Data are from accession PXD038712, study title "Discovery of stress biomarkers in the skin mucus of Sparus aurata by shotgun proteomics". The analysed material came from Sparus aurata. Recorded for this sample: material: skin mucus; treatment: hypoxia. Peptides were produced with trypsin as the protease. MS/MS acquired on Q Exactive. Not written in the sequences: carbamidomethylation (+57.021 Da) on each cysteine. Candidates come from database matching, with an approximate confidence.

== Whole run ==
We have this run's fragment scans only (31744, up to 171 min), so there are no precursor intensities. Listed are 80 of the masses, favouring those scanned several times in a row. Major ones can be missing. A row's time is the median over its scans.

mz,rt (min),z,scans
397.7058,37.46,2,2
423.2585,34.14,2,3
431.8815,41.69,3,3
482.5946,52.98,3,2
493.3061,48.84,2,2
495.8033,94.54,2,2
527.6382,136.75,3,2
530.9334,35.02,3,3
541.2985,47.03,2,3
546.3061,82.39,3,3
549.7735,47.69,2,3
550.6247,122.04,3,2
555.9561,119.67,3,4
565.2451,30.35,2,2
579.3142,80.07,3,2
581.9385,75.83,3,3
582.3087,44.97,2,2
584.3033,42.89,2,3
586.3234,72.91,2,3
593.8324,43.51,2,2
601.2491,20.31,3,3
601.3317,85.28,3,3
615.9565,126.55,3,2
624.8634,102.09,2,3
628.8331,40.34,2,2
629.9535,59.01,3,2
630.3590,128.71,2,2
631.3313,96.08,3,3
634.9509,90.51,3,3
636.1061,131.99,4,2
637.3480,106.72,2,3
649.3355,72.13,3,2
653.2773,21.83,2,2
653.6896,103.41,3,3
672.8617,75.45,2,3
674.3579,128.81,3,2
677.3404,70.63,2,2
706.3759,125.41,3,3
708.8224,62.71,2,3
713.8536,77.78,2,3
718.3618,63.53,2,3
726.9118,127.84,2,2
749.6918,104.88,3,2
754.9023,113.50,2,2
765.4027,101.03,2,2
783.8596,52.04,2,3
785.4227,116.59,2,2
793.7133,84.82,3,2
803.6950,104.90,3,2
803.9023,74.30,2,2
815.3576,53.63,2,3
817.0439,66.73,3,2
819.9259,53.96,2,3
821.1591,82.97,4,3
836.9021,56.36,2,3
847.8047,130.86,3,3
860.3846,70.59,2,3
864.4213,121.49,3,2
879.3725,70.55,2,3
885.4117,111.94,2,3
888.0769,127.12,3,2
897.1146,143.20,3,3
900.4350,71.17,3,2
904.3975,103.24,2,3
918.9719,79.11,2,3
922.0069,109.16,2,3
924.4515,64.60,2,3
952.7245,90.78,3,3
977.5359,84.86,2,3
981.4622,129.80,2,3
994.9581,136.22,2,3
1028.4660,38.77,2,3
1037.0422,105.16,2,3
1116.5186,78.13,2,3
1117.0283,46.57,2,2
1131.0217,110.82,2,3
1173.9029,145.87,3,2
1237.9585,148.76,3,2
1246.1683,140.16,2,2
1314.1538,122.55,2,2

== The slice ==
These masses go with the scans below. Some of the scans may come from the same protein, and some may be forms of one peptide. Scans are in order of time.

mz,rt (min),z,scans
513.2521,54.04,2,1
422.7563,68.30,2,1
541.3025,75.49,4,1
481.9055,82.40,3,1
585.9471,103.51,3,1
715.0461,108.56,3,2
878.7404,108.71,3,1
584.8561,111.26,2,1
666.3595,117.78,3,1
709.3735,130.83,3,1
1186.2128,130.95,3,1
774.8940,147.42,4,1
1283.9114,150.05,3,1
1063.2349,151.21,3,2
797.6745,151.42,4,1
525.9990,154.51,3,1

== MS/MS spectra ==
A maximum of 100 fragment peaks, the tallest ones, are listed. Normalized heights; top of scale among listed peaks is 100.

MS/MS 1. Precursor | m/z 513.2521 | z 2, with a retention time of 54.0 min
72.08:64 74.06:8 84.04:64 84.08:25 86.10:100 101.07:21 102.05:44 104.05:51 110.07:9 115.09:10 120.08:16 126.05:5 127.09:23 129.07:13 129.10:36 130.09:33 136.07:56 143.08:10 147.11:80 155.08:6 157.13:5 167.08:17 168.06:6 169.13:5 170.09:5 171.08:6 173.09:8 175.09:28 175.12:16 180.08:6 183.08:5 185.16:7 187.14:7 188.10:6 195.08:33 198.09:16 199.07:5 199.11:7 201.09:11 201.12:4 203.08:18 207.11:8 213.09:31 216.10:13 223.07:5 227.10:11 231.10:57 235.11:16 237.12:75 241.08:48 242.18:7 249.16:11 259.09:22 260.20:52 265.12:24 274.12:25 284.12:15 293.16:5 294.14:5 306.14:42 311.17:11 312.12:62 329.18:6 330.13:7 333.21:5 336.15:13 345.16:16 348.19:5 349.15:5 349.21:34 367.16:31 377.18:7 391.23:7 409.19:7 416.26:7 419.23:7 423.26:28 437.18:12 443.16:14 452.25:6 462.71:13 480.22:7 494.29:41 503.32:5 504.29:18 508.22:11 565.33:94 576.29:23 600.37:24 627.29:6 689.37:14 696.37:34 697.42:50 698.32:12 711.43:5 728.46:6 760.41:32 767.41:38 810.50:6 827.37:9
Marked peaks: 84.04 = imm E-H2O, 84.08 = imm K-NH3, 86.10 = imm L/I, 102.05 = a1+, 104.05 = imm M, 115.09 = int(AA-CO), 129.10 = y1-H2O+, 130.09 = y1-NH3+, 136.07 = imm Y, 143.08 = int(AA), 147.11 = y1+, 173.09 = int(EA-CO), 175.09 = int(AM-CO), 183.08 = int(EA-H2O), 201.09 = int(EA), 203.08 = int(AM), 207.11 = int(AY-CO), 231.10 = a2+, 235.11 = int(AY), 241.08 = b2-H2O+, 242.18 = y2-H2O+, 259.09 = b2+, 260.20 = y2+, 274.12 = int(AMA), 306.14 = int(AAY), 312.12 = b3-H2O+, 330.13 = b3+, 345.16 = int(AMAA), 348.19 = int(AYI), 419.23 = int(AAYI), 423.26 = y3+, 437.18 = int(MAAY), 443.16 = b4-H2O+, 494.29 = y4+, 565.33 = y5+, 696.37 = y6+, 767.41 = y7+
Candidate peptides: {"EEAMAAYIK": "confident"}
Protein: Diazepam binding inhibitor, acyl-CoA binding protein (LOC115576979, A0A671YYQ8)
Probable co-eluting peptide: QSLPPGLSVK, 2+, precursor 513.30. Ions: 216.10 = b2+, 329.18 = b3+, 333.21 = y3+, 503.32 = y5+, 600.37 = y6+, 697.42 = y7+, 810.50 = y8+

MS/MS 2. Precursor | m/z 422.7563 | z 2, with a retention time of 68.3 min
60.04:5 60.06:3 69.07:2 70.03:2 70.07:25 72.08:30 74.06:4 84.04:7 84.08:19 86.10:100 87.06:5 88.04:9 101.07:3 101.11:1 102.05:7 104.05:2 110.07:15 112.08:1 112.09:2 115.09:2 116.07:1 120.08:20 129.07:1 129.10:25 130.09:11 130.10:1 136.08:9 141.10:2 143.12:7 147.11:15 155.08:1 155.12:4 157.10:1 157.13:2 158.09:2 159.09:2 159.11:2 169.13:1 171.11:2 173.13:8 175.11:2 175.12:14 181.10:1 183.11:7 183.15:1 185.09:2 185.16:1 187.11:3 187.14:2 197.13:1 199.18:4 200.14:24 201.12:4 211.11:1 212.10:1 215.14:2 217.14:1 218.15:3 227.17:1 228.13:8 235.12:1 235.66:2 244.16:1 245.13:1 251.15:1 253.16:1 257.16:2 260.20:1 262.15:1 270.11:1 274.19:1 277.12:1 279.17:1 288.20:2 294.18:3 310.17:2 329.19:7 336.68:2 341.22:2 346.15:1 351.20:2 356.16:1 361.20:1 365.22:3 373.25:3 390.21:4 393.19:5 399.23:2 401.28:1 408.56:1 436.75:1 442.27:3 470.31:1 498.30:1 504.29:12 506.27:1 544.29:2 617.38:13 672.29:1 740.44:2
Marked peaks: 72.08 = imm V, 86.10 = imm L/I, 87.06 = a1+, 104.05 = imm M, 112.09 = imm R-NH3, 158.09 = y1-NH3+, 175.12 = y1+, 199.18 = int(LI-CO), 200.14 = a2+, 211.11 = b2-NH3+, 217.14 = int(IM-CO), 227.17 = int(LI), 228.13 = b2+, 245.13 = int(IM), 257.16 = y2-NH3+, 274.19 = y2+, 341.22 = b3+, 373.25 = y3+, 504.29 = y4+, 617.38 = y5+
Candidate peptides: {"NLIMVVR": "confident"}
Protein: a variant or close relative of Clathrin heavy chain (cltca, A0A671V0B5)

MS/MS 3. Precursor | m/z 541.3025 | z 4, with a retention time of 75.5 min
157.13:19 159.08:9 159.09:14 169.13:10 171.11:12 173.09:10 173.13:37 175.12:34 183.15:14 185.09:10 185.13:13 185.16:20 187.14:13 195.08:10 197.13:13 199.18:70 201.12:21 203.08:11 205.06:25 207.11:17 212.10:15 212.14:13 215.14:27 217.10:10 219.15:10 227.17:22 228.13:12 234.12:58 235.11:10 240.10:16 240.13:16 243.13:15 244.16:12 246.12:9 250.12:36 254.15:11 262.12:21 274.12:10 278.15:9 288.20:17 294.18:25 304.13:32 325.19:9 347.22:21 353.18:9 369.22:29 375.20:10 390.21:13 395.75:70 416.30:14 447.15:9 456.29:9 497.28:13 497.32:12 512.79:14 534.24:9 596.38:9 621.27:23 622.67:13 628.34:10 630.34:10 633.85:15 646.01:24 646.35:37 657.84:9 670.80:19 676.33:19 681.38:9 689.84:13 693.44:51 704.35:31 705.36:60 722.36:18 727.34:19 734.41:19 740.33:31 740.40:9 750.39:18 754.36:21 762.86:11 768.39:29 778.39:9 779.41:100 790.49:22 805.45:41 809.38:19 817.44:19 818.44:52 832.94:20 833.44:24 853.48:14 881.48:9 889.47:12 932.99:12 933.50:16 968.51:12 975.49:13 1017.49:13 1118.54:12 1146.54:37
Marked peaks: 175.12 = y1+, 199.18 = a2+, 227.17 = b2+, 294.18 = int(PPV), 347.22 = y6++, 369.22 = y3+, 395.75 = y7++, 497.32 = y4+, 596.38 = y5+, 646.01 = y17+++, 646.35 = y17+++ isotope, 693.44 = y6+, 790.49 = y7+, 832.94 = y14++, 833.44 = b15++, 889.47 = y15++, 932.99 = y16++, 933.50 = y16++ isotope, 968.51 = y17++
Candidate peptides: {"IIASLAERPYEEPPVKPPR": "confident"}
Protein: Ankyrin repeat and sterile alpha motif domain containing 1A (ANKS1A, A0A671Y574)

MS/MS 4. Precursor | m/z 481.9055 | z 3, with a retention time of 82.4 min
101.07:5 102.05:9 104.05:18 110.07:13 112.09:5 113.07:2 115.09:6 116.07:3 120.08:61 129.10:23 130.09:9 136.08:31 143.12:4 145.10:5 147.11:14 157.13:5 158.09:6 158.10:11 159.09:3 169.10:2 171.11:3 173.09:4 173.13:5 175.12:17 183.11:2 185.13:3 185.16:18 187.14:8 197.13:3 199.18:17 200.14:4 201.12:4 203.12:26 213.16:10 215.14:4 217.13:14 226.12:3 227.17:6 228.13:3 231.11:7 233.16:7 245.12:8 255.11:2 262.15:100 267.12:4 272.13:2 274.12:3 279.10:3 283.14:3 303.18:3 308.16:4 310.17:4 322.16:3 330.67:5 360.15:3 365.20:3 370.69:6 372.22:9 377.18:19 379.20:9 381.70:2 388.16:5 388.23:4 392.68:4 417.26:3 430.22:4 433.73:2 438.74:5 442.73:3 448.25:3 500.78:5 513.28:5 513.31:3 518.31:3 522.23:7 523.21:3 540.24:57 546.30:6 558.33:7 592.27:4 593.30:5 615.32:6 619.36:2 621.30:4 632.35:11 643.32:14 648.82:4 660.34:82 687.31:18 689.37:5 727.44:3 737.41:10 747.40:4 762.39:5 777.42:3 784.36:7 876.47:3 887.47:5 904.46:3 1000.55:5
Marked peaks: 102.05 = imm E, 112.09 = imm R-NH3, 120.08 = imm F, 136.08 = imm Y, 158.09 = y1-NH3+, 175.12 = y1+, 233.16 = a2+, 245.12 = y2-NH3+, 262.15 = y2+, 279.10 = int(YD), 322.16 = b5-NH3++, 330.67 = b5++, 360.15 = y3-NH3+, 370.69 = b6-NH3++, 377.18 = y3+, 379.20 = b6++, 392.68 = y6++, 417.26 = b3+, 513.28 = int(LREN), 518.31 = a4+, 522.23 = y4-H2O+, 523.21 = y4-NH3+, 540.24 = y4+, 546.30 = b4+, 592.27 = y9++, 632.35 = a5+, 643.32 = b5-NH3+, 648.82 = y10++, 660.34 = b5+, 687.31 = y5+, 784.36 = y6+, 876.47 = a7+, 904.46 = b7+
Candidate peptides: {"FLRENPFYDSR": "confident"}
Protein: Clathrin heavy chain (cltca, A0A671V0B5)

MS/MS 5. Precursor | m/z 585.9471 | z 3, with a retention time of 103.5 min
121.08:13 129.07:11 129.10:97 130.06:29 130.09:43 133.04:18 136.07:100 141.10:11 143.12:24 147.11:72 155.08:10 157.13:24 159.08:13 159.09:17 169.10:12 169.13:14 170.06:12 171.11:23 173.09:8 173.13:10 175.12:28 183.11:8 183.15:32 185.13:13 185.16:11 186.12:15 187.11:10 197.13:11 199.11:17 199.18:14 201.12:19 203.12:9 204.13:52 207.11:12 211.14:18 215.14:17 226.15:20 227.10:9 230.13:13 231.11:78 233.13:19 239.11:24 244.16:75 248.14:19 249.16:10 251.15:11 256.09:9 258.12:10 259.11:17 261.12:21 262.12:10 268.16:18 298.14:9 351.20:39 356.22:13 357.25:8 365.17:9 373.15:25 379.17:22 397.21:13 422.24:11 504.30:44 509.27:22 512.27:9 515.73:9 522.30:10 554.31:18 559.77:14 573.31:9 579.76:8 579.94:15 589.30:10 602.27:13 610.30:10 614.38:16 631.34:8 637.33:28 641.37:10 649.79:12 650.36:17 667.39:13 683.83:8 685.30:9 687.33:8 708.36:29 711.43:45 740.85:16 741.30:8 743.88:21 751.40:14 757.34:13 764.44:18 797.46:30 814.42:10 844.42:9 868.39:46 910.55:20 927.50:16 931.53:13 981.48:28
Marked peaks: 129.10 = y1-H2O+, 130.09 = y1-NH3+, 133.04 = imm C(cam), 147.11 = y1+, 186.12 = y2-H2O+, 187.11 = y2-NH3+, 204.13 = y2+, 248.14 = a2+, 258.12 = b2-H2O+, 259.11 = b2-NH3+, 351.20 = y3+, 373.15 = b3-NH3+, 379.17 = b6-H2O++, 422.24 = y4+, 509.27 = y5+, 515.73 = b8-H2O++, 559.77 = y11++, 579.76 = b10-H2O++, 579.94 = prec-H2O+++, 610.30 = y12++, 637.33 = y7+, 683.83 = y13++, 708.36 = y8+, 740.85 = y14++, 757.34 = b6-H2O+, 868.39 = y9+, 981.48 = y10+
Candidate peptides: {"QFNFTHICAGASAFGK": "confident"}
Protein: Electron transfer flavoprotein subunit alpha, mitochondrial (ETFA, A0A671XRW6)

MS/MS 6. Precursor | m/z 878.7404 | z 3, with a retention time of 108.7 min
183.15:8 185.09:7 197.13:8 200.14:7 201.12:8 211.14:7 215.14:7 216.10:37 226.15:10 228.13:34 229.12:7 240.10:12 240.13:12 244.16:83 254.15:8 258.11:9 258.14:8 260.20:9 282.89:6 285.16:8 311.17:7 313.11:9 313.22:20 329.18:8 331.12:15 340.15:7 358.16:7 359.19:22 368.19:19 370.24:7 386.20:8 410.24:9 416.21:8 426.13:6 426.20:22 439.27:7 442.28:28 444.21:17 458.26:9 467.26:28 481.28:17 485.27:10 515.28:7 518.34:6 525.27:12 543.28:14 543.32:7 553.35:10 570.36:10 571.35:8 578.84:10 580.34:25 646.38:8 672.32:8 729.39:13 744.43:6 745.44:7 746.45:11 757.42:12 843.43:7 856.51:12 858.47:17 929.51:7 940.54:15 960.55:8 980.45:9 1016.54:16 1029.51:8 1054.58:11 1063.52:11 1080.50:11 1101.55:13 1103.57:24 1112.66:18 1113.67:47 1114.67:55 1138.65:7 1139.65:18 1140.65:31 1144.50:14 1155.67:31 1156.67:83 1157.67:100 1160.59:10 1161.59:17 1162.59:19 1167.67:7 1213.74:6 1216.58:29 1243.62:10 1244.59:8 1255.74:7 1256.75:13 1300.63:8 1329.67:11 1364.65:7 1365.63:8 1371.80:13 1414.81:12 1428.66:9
Marked peaks: 216.10 = b3+, 226.15 = y2-H2O+, 244.16 = y2+, 313.11 = b4-H2O+, 331.12 = b4+, 359.19 = y3+, 416.21 = a5+, 426.20 = b5-H2O+, 444.21 = b5+, 458.26 = y4+, 515.28 = a6+, 525.27 = b6-H2O+, 543.28 = b6+, 571.35 = y5+, 672.32 = b7+, 757.42 = y6+, 858.47 = y7+, 929.51 = y8+, 1016.54 = y9+, 1103.57 = y10+, 1300.63 = y12-H2O+
Candidate peptides: {"SAGDLVEQEGDSQSQSSATWLVDPK": "confident"}
Protein: Ankyrin repeat and sterile alpha motif domain containing 1A (ANKS1A, A0A671Y574)

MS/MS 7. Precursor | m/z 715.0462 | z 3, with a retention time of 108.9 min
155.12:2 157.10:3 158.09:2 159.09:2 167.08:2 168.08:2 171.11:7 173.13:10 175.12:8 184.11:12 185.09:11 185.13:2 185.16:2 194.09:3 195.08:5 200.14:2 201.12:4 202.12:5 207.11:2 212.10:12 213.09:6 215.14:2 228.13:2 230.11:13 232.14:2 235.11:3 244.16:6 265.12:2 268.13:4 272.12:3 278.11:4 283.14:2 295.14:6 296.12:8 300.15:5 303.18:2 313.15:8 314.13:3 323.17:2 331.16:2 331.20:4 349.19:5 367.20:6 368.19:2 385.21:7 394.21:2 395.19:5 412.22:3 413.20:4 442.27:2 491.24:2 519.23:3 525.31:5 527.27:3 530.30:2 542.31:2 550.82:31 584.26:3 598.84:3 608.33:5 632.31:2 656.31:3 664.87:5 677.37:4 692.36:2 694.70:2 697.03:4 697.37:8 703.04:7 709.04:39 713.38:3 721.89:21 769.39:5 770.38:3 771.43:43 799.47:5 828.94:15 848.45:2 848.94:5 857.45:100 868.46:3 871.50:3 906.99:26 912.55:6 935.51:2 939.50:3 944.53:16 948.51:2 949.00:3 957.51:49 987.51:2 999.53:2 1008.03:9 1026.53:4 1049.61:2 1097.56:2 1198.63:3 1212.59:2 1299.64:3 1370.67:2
Marked peaks: 157.10 = int(VG), 158.09 = y1-NH3+, 171.11 = int(GI), 173.13 = int(TV-CO), 175.12 = y1+, 185.13 = int(IA), 200.14 = int(NI-CO), 201.12 = int(TV), 202.12 = a2+, 212.10 = b2-H2O+, 213.09 = b2-NH3+, 228.13 = int(NI), 230.11 = b2+, 232.14 = y2+, 272.12 = int(VGD), 303.18 = y3+, 313.15 = b3-H2O+, 314.13 = b3-NH3+, 331.16 = b3+, 412.22 = b4-H2O+, 413.20 = b4-NH3+, 530.30 = y5+, 542.31 = y10-NH3++, 550.82 = y10++, 584.26 = b6-H2O+, 608.33 = y11++, 664.87 = y12++, 677.37 = y6+, 709.04 = prec-H2O+++, 713.38 = y13-NH3++, 721.89 = y13++, 771.43 = y14++, 828.94 = y15++, 848.45 = y16-H2O++, 848.94 = y16-NH3++, 857.45 = y16++, 906.99 = y17++, 944.53 = y9+, 948.51 = y18-H2O++, 949.00 = y18-NH3++, 957.51 = y18++, 1008.03 = y19++, 1198.63 = y11-NH3+
Candidate peptides: {"QTTVGDVNIDRPGIFNIAGR": "confident"}
Protein: Diazepam binding inhibitor, acyl-CoA binding protein (LOC115576979, A0A671YYQ8)
Probable co-eluting peptide: AYFHLLNQISPK, 2+, precursor 715.89. Ions: 235.11 = b2+, 244.16 = y2+, 331.20 = y3+, 519.23 = b4+, 632.31 = b5+, 799.47 = y7+, 912.55 = y8+, 987.51 = b8+, 1049.61 = y9+

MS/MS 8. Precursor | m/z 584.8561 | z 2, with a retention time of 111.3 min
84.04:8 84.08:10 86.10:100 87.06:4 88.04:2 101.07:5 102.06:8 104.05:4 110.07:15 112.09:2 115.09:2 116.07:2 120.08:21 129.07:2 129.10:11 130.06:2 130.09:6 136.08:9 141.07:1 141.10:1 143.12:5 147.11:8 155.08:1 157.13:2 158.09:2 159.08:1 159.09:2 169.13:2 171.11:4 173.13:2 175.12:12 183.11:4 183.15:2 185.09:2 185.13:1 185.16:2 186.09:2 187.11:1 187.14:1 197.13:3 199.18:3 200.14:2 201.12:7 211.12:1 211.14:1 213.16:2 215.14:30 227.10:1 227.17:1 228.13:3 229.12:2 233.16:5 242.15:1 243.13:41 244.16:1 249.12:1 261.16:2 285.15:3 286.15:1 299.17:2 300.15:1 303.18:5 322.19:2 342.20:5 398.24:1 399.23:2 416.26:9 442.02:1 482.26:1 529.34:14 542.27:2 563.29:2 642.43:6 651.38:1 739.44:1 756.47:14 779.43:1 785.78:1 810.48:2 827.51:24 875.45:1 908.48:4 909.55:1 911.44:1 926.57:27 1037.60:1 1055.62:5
Marked peaks: 84.04 = imm E-H2O, 86.10 = imm L/I, 87.06 = imm N, 101.07 = imm Q, 102.06 = imm E, 112.09 = imm R-NH3, 143.12 = int(VA-CO), 158.09 = y1-NH3+, 171.11 = int(VA), 175.12 = y1+, 186.09 = int(AN), 199.18 = int(LL-CO), 200.14 = int(NL-CO), 201.12 = int(EV-CO), 215.14 = a2+, 227.17 = int(LL), 228.13 = int(NL), 229.12 = int(EV), 242.15 = int(LQ), 243.13 = b2+, 285.15 = int(VAN), 286.15 = y2-NH3+, 299.17 = int(ANL), 300.15 = int(EVA), 303.18 = y2+, 342.20 = b3+, 398.24 = int(VANL), 399.23 = y3-NH3+, 416.26 = y3+, 529.34 = y4+, 642.43 = y5+, 739.44 = y6-NH3+, 756.47 = y6+, 810.48 = y7-NH3+, 827.51 = y7+, 909.55 = y8-NH3+, 926.57 = y8+, 1037.60 = y9-H2O+, 1055.62 = y9+
Candidate peptides: {"IEVANLLLQR": "confident"}
Protein: Ankyrin 3 (ANK3, A0A671XW42)

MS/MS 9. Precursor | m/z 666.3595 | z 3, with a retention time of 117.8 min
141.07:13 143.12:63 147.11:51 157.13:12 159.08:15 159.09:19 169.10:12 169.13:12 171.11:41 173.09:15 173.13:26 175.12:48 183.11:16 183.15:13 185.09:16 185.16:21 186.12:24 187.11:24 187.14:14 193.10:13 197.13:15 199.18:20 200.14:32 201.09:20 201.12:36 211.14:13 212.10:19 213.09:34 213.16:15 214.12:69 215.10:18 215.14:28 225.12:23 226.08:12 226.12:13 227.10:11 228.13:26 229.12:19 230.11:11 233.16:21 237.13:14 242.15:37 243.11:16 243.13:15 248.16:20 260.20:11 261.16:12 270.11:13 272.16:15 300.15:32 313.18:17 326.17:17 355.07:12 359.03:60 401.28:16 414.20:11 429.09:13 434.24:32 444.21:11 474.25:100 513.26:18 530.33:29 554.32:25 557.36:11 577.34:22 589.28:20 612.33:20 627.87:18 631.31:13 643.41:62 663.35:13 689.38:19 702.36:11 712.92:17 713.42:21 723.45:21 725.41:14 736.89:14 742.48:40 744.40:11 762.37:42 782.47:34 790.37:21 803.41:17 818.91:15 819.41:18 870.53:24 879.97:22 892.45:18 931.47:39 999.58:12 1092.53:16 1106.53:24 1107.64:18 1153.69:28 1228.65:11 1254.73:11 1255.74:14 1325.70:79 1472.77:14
Marked peaks: 147.11 = y1+, 186.12 = a2+, 214.12 = b2+, 229.12 = y4-NH3++, 248.16 = y2+, 313.18 = b3+, 474.25 = y4+, 513.26 = b5+, 589.28 = y5+, 612.33 = b6+, 702.36 = y6+, 725.41 = b7+, 803.41 = y7+, 931.47 = y9+
Candidate peptides: {"VNVAEVLVNQGATIDPETK": "confident"}
Protein: Ankyrin 3 (ANK3, A0A671XW42)

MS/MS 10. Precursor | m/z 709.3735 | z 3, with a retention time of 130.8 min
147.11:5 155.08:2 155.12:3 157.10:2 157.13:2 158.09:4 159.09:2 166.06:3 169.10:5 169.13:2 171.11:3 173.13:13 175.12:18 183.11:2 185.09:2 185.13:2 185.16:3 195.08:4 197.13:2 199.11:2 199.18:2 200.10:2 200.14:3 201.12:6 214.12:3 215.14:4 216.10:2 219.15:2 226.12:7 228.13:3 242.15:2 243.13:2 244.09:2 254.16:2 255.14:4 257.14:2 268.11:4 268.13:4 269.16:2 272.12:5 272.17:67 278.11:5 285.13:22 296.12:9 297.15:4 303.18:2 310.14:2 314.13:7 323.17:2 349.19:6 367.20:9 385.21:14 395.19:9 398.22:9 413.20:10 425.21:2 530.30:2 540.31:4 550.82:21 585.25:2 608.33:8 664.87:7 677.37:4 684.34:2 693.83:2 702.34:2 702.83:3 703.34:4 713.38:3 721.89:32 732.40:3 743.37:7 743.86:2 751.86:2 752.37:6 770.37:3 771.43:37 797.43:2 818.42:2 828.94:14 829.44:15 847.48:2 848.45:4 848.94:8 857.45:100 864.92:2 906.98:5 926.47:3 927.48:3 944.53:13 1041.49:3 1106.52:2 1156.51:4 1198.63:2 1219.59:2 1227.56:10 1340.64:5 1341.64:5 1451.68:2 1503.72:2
Against scan 7, this peptide measures about 17.02 Da lighter. The peaks in common include that scan's y10++, y11++, y12++, y13++, y14++, y15++, y16++ and y17++. Shifted by that mass: scan 7's b3+ to 314.13.
Marked peaks: 155.08 = int(PG), 157.10 = int(VG), 157.13 = int(IA-CO), 158.09 = y1-NH3+, 171.11 = int(GI), 173.13 = int(TV-CO), 175.12 = y1+, 183.11 = int(TV-H2O), 185.09 = a2+, 185.13 = int(IA), 195.08 = b2-H2O+, 200.14 = int(NI-CO), 201.12 = int(TV), 214.12 = int(VN), 228.13 = int(NI), 242.15 = int(IAG), 254.16 = int(RP), 257.14 = y5-NH3++, 272.12 = int(VGD), 296.12 = b3-H2O+, 303.18 = y3+, 314.13 = b3+, 385.21 = a4+, 395.19 = b4-H2O+, 413.20 = b4+, 530.30 = y5+, 550.82 = y10++, 585.25 = b6+, 608.33 = y11++, 664.87 = y12++, 677.37 = y6+, 713.38 = y13-NH3++, 721.89 = y13++, 771.43 = y14++, 828.94 = y15++, 829.44 = y15++ isotope, 847.48 = y8+, 848.45 = y16-H2O++, 848.94 = y16-NH3++, 857.45 = y16++, 906.98 = y17++, 944.53 = y9+, 1198.63 = y11-NH3+
Candidate peptides: {"(pyro)-QTTVGDVNIDRPGIFNIAGR": "confident"}
Protein: Diazepam binding inhibitor, acyl-CoA binding protein (LOC115576979, A0A671YYQ8)

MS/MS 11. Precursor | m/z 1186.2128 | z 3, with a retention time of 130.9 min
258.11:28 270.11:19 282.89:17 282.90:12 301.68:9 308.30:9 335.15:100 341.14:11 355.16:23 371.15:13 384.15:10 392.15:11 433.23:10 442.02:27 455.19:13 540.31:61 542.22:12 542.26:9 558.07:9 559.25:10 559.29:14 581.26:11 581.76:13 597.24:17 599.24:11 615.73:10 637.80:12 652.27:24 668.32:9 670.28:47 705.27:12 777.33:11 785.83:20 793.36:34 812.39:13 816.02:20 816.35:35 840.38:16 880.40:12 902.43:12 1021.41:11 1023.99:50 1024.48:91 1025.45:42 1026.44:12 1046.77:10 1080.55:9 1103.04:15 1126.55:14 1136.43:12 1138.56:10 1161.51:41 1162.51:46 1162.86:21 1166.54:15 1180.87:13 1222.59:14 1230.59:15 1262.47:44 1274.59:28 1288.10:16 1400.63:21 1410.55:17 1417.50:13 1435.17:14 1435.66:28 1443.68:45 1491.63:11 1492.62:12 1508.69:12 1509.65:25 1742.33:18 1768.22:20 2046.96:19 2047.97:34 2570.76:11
Marked peaks: 270.11 = int(PGD), 335.15 = y2+, 341.14 = b4+, 355.16 = int(PEQ), 384.15 = int(PGDN), 455.19 = b5+, 542.22 = b6+, 581.26 = y10++, 597.24 = y4+, 599.24 = int(PGDNSQ), 637.80 = y11++, 652.27 = b7-H2O+, 670.28 = b7+, 793.36 = y6+, 880.40 = y7+, 902.43 = y16-NH3++, 1023.99 = y18++, 1024.48 = y18++ isotope, 1161.51 = y10+, 1162.51 = y10+ isotope, 1274.59 = y11+, 1435.17 = y27-NH3++, 1435.66 = y27-NH3++ isotope, 1443.68 = y27++, 1491.63 = b16-H2O+, 1492.62 = b16-NH3+, 1509.65 = b16+, 2046.96 = y18+, 2047.97 = y18+ isotope
Candidate peptides: {"APGDNSQPSQDQGAGVPEQFTGLLHGSSPVFDCR via the M+1 peak": "fairly confident"}
Protein: Ankyrin repeat and sterile alpha motif domain containing 1A (ANKS1A, A0A671Y574)

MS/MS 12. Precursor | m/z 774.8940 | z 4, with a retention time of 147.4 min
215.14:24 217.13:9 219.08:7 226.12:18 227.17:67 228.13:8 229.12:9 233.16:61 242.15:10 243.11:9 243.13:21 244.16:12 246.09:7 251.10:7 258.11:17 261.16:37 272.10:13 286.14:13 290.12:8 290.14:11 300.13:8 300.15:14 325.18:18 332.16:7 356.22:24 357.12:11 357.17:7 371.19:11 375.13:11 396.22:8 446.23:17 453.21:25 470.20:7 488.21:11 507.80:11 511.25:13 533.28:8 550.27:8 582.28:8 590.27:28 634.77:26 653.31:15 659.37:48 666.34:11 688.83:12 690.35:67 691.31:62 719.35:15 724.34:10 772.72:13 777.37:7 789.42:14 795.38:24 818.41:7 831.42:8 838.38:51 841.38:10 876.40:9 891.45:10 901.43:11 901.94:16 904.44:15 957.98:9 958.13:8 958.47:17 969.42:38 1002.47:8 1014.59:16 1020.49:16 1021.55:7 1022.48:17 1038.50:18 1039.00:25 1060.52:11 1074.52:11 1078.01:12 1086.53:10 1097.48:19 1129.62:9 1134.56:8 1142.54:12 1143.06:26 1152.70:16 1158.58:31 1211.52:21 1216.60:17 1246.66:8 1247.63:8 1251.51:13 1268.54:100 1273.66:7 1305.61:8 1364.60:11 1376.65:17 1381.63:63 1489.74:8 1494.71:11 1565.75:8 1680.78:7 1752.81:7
Marked peaks: 227.17 = b2+, 258.11 = int(ADA), 286.14 = int(VAD), 290.14 = y2+, 300.13 = int(GNQ), 300.15 = int(DAI), 325.18 = int(PQV), 356.22 = b3+, 357.12 = int(EMN-H2O), 357.17 = int(VADA), 371.19 = int(ADAI), 375.13 = int(EMN), 396.22 = int(APQV), 453.21 = y3+, 488.21 = int(LEMN), 511.25 = int(PQVAD), 582.28 = int(PQVADA), 590.27 = y4+, 634.77 = y10++, 691.31 = y5+, 838.38 = y6+, 876.40 = y15++, 969.42 = y7+, 1021.55 = b9+, 1038.50 = y18++, 1039.00 = y18++ isotope, 1097.48 = y8+, 1142.54 = y20++, 1211.52 = y9+, 1246.66 = b11+, 1251.51 = y10-NH3+, 1268.54 = y10+, 1364.60 = y11-NH3+, 1381.63 = y11+, 1494.71 = y12+, 1565.75 = y13+, 1680.78 = y14+
Candidate peptides: {"LLEMNLVHAPQVADAILGNQMFTHYDR": "confident"}
Protein: a variant or close relative of Clathrin heavy chain (cltca, A0A671V0B5)

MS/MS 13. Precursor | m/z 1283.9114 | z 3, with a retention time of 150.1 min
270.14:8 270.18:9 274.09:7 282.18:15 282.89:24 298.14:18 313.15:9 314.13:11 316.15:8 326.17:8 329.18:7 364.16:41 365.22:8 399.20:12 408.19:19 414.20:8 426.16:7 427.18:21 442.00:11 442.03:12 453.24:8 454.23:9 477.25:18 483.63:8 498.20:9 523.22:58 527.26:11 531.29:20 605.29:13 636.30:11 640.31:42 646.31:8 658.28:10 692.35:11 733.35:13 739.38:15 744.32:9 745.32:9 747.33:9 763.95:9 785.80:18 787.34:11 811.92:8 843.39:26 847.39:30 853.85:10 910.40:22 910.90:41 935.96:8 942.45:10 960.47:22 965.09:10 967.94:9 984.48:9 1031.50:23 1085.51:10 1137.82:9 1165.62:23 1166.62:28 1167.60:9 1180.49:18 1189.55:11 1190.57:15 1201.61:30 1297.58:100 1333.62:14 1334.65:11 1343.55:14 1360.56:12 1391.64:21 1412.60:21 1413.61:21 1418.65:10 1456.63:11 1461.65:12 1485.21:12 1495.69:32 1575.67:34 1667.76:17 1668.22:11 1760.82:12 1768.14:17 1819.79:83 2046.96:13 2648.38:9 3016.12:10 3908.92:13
Marked peaks: 270.18 = int(GVL), 298.14 = b3-H2O+, 314.13 = int(SEP), 316.15 = b3+, 364.16 = y3+, 399.20 = int(PMAV), 408.19 = int(PFY), 426.16 = int(FYD), 427.18 = b4-H2O+, 477.25 = y4+, 523.22 = int(PFYD), 527.26 = int(PMAVQ), 640.31 = y5+, 658.28 = int(PDTNMV), 739.38 = y6+, 744.32 = b7+, 843.39 = b8+, 910.40 = y15++, 910.90 = y15++ isotope, 1085.51 = y9+, 1297.58 = y11+, 1412.60 = y12+, 1413.61 = y12+ isotope, 1575.67 = y13+, 1819.79 = y15+
Candidate peptides: {"DLSEPMAVQEMDTSNGVLLPFYDPDTNMVYLCGK": "fairly confident"}
Protein: Coronin (CORO1B, A0A671W8P9)

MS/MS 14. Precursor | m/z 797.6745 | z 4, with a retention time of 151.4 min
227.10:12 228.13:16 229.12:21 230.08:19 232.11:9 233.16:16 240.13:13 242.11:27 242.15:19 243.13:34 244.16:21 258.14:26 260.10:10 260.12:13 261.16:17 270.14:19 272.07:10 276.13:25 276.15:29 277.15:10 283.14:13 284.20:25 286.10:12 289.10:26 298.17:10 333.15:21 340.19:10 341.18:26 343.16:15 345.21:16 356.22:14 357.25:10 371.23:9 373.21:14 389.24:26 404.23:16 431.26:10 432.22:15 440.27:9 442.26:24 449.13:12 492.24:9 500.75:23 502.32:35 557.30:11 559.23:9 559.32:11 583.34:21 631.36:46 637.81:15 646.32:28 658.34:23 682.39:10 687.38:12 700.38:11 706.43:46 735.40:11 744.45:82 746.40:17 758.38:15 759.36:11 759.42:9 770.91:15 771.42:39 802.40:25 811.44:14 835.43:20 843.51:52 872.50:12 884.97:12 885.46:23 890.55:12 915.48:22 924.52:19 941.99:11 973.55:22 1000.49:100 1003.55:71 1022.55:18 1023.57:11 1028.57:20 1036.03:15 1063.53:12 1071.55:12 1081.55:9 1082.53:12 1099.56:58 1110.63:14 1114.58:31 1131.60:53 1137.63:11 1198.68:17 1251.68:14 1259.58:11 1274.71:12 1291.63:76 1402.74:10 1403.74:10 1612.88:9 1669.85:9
Marked peaks: 261.16 = y2+, 276.13 = b2+, 333.15 = b3+, 404.23 = a4+, 432.22 = b4+, 559.32 = y5+, 687.38 = y6+, 746.40 = y13-NH3++, 758.38 = b7+, 802.40 = y7+, 915.48 = y8+, 1028.57 = y9+, 1198.68 = y11+
Candidate peptides: {"FQGVPTQPGQTSPLLQYFGILLDQGQLNK": "fairly confident"}
Protein: Clathrin heavy chain (cltca, A0A671V0B5)
Probable co-eluting peptide: GLLFLETSALASTNVEAAFNNVLEEIHKR, 4+, precursor 797.43. Ions: 284.20 = b3+, 431.26 = b4+, 440.27 = y3+, 682.39 = y5+, 811.44 = y6+, 924.52 = y7+, 1137.63 = y9+, 1251.68 = y10+

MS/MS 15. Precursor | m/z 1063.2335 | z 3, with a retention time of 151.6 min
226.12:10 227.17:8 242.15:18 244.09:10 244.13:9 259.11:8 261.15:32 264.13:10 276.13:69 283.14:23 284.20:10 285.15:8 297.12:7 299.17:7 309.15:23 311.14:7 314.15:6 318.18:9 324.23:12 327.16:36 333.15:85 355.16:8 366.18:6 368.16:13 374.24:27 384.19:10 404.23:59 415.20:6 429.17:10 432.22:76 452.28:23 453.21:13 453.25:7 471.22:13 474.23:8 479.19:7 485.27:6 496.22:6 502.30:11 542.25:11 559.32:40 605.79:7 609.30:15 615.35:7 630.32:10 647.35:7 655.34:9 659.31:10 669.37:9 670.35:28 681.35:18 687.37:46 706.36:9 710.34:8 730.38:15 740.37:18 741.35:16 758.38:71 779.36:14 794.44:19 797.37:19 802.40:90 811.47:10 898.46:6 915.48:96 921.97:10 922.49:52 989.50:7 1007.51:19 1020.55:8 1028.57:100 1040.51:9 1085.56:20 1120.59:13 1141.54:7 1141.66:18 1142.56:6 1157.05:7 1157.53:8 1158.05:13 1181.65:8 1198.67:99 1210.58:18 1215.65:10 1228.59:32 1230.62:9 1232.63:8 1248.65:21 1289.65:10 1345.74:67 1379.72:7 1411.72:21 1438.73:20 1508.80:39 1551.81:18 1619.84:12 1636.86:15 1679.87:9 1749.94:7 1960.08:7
The same neutral mass as scan 14, in a different charge state and at about the same time. Shared peaks include scan 14's b7+, y2+, y5+, y6+, y7+, y8+, y9+ and y11+.
Marked peaks: 226.12 = int(QP), 227.17 = int(LL), 242.15 = int(LQ), 244.09 = int(DQ), 244.13 = y2-NH3+, 259.11 = b2-NH3+, 261.15 = y2+, 276.13 = b2+, 283.14 = int(QPG), 284.20 = int(GIL), 285.15 = int(QGV), 299.17 = int(GQL), 309.15 = int(PTQ-H2O), 311.14 = int(YF), 314.15 = int(QGQ), 318.18 = int(FGI), 324.23 = int(PLL), 327.16 = int(PTQ), 333.15 = b3+, 368.16 = int(YFG), 374.24 = y3+, 384.19 = int(TQPG), 404.23 = a4+, 415.20 = b4-NH3+, 429.17 = int(DQGQ), 432.22 = b4+, 452.28 = int(PLLQ), 471.22 = int(PGQTS), 485.27 = y4-NH3+, 496.22 = int(QYFG), 502.30 = y4+, 559.32 = y5+, 609.30 = int(PTQPGQ), 615.35 = int(PLLQY), 630.32 = b6+, 670.35 = y6-NH3+, 687.37 = y6+, 730.38 = a7+, 740.37 = b7-H2O+, 741.35 = b7-NH3+, 758.38 = b7+, 802.40 = y7+, 898.46 = y8-NH3+, 915.48 = y8+, 1028.57 = y9+, 1040.51 = b10+, 1141.66 = y10+, 1181.65 = y11-NH3+, 1198.67 = y11+, 1210.58 = b12-H2O+, 1215.65 = y22++, 1228.59 = b12+, 1345.74 = y12+, 1438.73 = b14+, 1508.80 = y13+, 1551.81 = b15+, 1619.84 = y14-NH3+, 1636.86 = y14+, 1679.87 = b16+, 1749.94 = y15+, 1960.08 = y17+
Candidate peptides: {"FQGVPTQPGQTSPLLQYFGILLDQGQLNK": "confident"}
Protein: Clathrin heavy chain (cltca, A0A671V0B5)

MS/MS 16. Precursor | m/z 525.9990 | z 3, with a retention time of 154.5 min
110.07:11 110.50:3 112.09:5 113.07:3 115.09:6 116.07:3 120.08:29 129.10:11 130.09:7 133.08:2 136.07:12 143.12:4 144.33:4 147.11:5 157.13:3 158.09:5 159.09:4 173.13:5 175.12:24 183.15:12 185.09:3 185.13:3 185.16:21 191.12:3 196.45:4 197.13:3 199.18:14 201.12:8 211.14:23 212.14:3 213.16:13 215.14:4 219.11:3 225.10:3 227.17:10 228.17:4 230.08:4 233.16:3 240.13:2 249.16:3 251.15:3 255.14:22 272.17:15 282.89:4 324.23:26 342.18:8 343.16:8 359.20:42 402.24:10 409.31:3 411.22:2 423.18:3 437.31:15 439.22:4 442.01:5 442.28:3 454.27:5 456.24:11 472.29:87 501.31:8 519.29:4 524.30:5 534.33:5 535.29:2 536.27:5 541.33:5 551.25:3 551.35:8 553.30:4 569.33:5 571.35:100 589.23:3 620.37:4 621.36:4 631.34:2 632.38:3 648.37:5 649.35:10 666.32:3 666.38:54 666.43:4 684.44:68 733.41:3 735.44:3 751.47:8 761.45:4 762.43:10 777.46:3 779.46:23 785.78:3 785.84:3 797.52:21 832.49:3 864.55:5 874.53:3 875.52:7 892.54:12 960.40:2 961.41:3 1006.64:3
Marked peaks: 112.09 = imm R-NH3, 158.09 = y1-NH3+, 173.13 = int(LS-CO), 175.12 = y1+, 183.15 = a2+, 185.09 = int(SP), 185.16 = int(IV-CO), 199.18 = int(LL-CO), 201.12 = int(LS), 211.14 = b2+, 213.16 = int(IV), 227.17 = int(LL), 230.08 = int(ND), 255.14 = y2-NH3+, 272.17 = y2+, 324.23 = b3+, 342.18 = y3-NH3+, 343.16 = int(LND), 359.20 = y3+, 409.31 = a4+, 437.31 = b4+, 454.27 = y4-H2O+, 456.24 = int(LLND), 472.29 = y4+, 534.33 = b5-NH3+, 551.35 = b5+, 571.35 = y5+, 648.37 = b6-H2O+, 649.35 = b6-NH3+, 666.38 = b6+, 666.43 = y6-H2O+, 684.44 = y6+, 751.47 = a7+, 761.45 = b7-H2O+, 762.43 = b7-NH3+, 779.46 = b7+, 797.52 = y7+, 864.55 = a8+, 874.53 = b8-H2O+, 875.52 = b8-NH3+, 892.54 = b8+
Candidate peptides: {"PLLLNDLLIVLSPR": "confident"}
Protein: Clathrin heavy chain (cltca, A0A671V0B5)

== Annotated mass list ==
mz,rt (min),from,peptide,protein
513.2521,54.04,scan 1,EEAMAAYIK,"Diazepam binding inhibitor, acyl-CoA binding protein (A0A671YYQ8)"
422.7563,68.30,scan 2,NLIMVVR,a variant or close relative of cltca
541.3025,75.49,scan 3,IIASLAERPYEEPPVKPPR,ANKS1A
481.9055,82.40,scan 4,FLRENPFYDSR,cltca
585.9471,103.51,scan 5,QFNFTHICAGASAFGK,ETFA
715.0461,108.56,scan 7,QTTVGDVNIDRPGIFNIAGR,"Diazepam binding inhibitor, acyl-CoA binding protein (A0A671YYQ8)"
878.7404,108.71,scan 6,SAGDLVEQEGDSQSQSSATWLVDPK,ANKS1A
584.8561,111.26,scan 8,IEVANLLLQR,ANK3
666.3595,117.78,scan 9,VNVAEVLVNQGATIDPETK,ANK3
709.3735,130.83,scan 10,(pyro)-QTTVGDVNIDRPGIFNIAGR,"Diazepam binding inhibitor, acyl-CoA binding protein (A0A671YYQ8)"
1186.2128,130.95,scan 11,APGDNSQPSQDQGAGVPEQFTGLLHGSSPVFDCR via the M+1 peak,ANKS1A
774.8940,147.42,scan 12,LLEMNLVHAPQVADAILGNQMFTHYDR,a variant or close relative of cltca
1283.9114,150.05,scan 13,DLSEPMAVQEMDTSNGVLLPFYDPDTNMVYLCGK,CORO1B
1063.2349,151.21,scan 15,FQGVPTQPGQTSPLLQYFGILLDQGQLNK,cltca
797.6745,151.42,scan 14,FQGVPTQPGQTSPLLQYFGILLDQGQLNK,cltca
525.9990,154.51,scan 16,PLLLNDLLIVLSPR,cltca

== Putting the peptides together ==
- Scans 1, 7 and 10: 2 peptides of Diazepam binding inhibitor, acyl-CoA binding protein (LOC115576979, A0A671YYQ8). These scans cover residues 33-52 and 67-75 of its 88 residues.
- Scans 2, 4, 12, 14, 15 and 16: 5 peptides of Clathrin heavy chain (cltca, A0A671V0B5) or of its close relatives.
- Scans 3, 6 and 11: 3 peptides of Ankyrin repeat and sterile alpha motif domain containing 1A (ANKS1A, A0A671Y574). These scans cover residues 508-541, 832-850 and 1117-1141 of its 1150 residues.
- Scans 8 and 9: 2 peptides of Ankyrin 3 (ANK3, A0A671XW42). These scans cover residues 488-497 and 620-638 of its 1521 residues.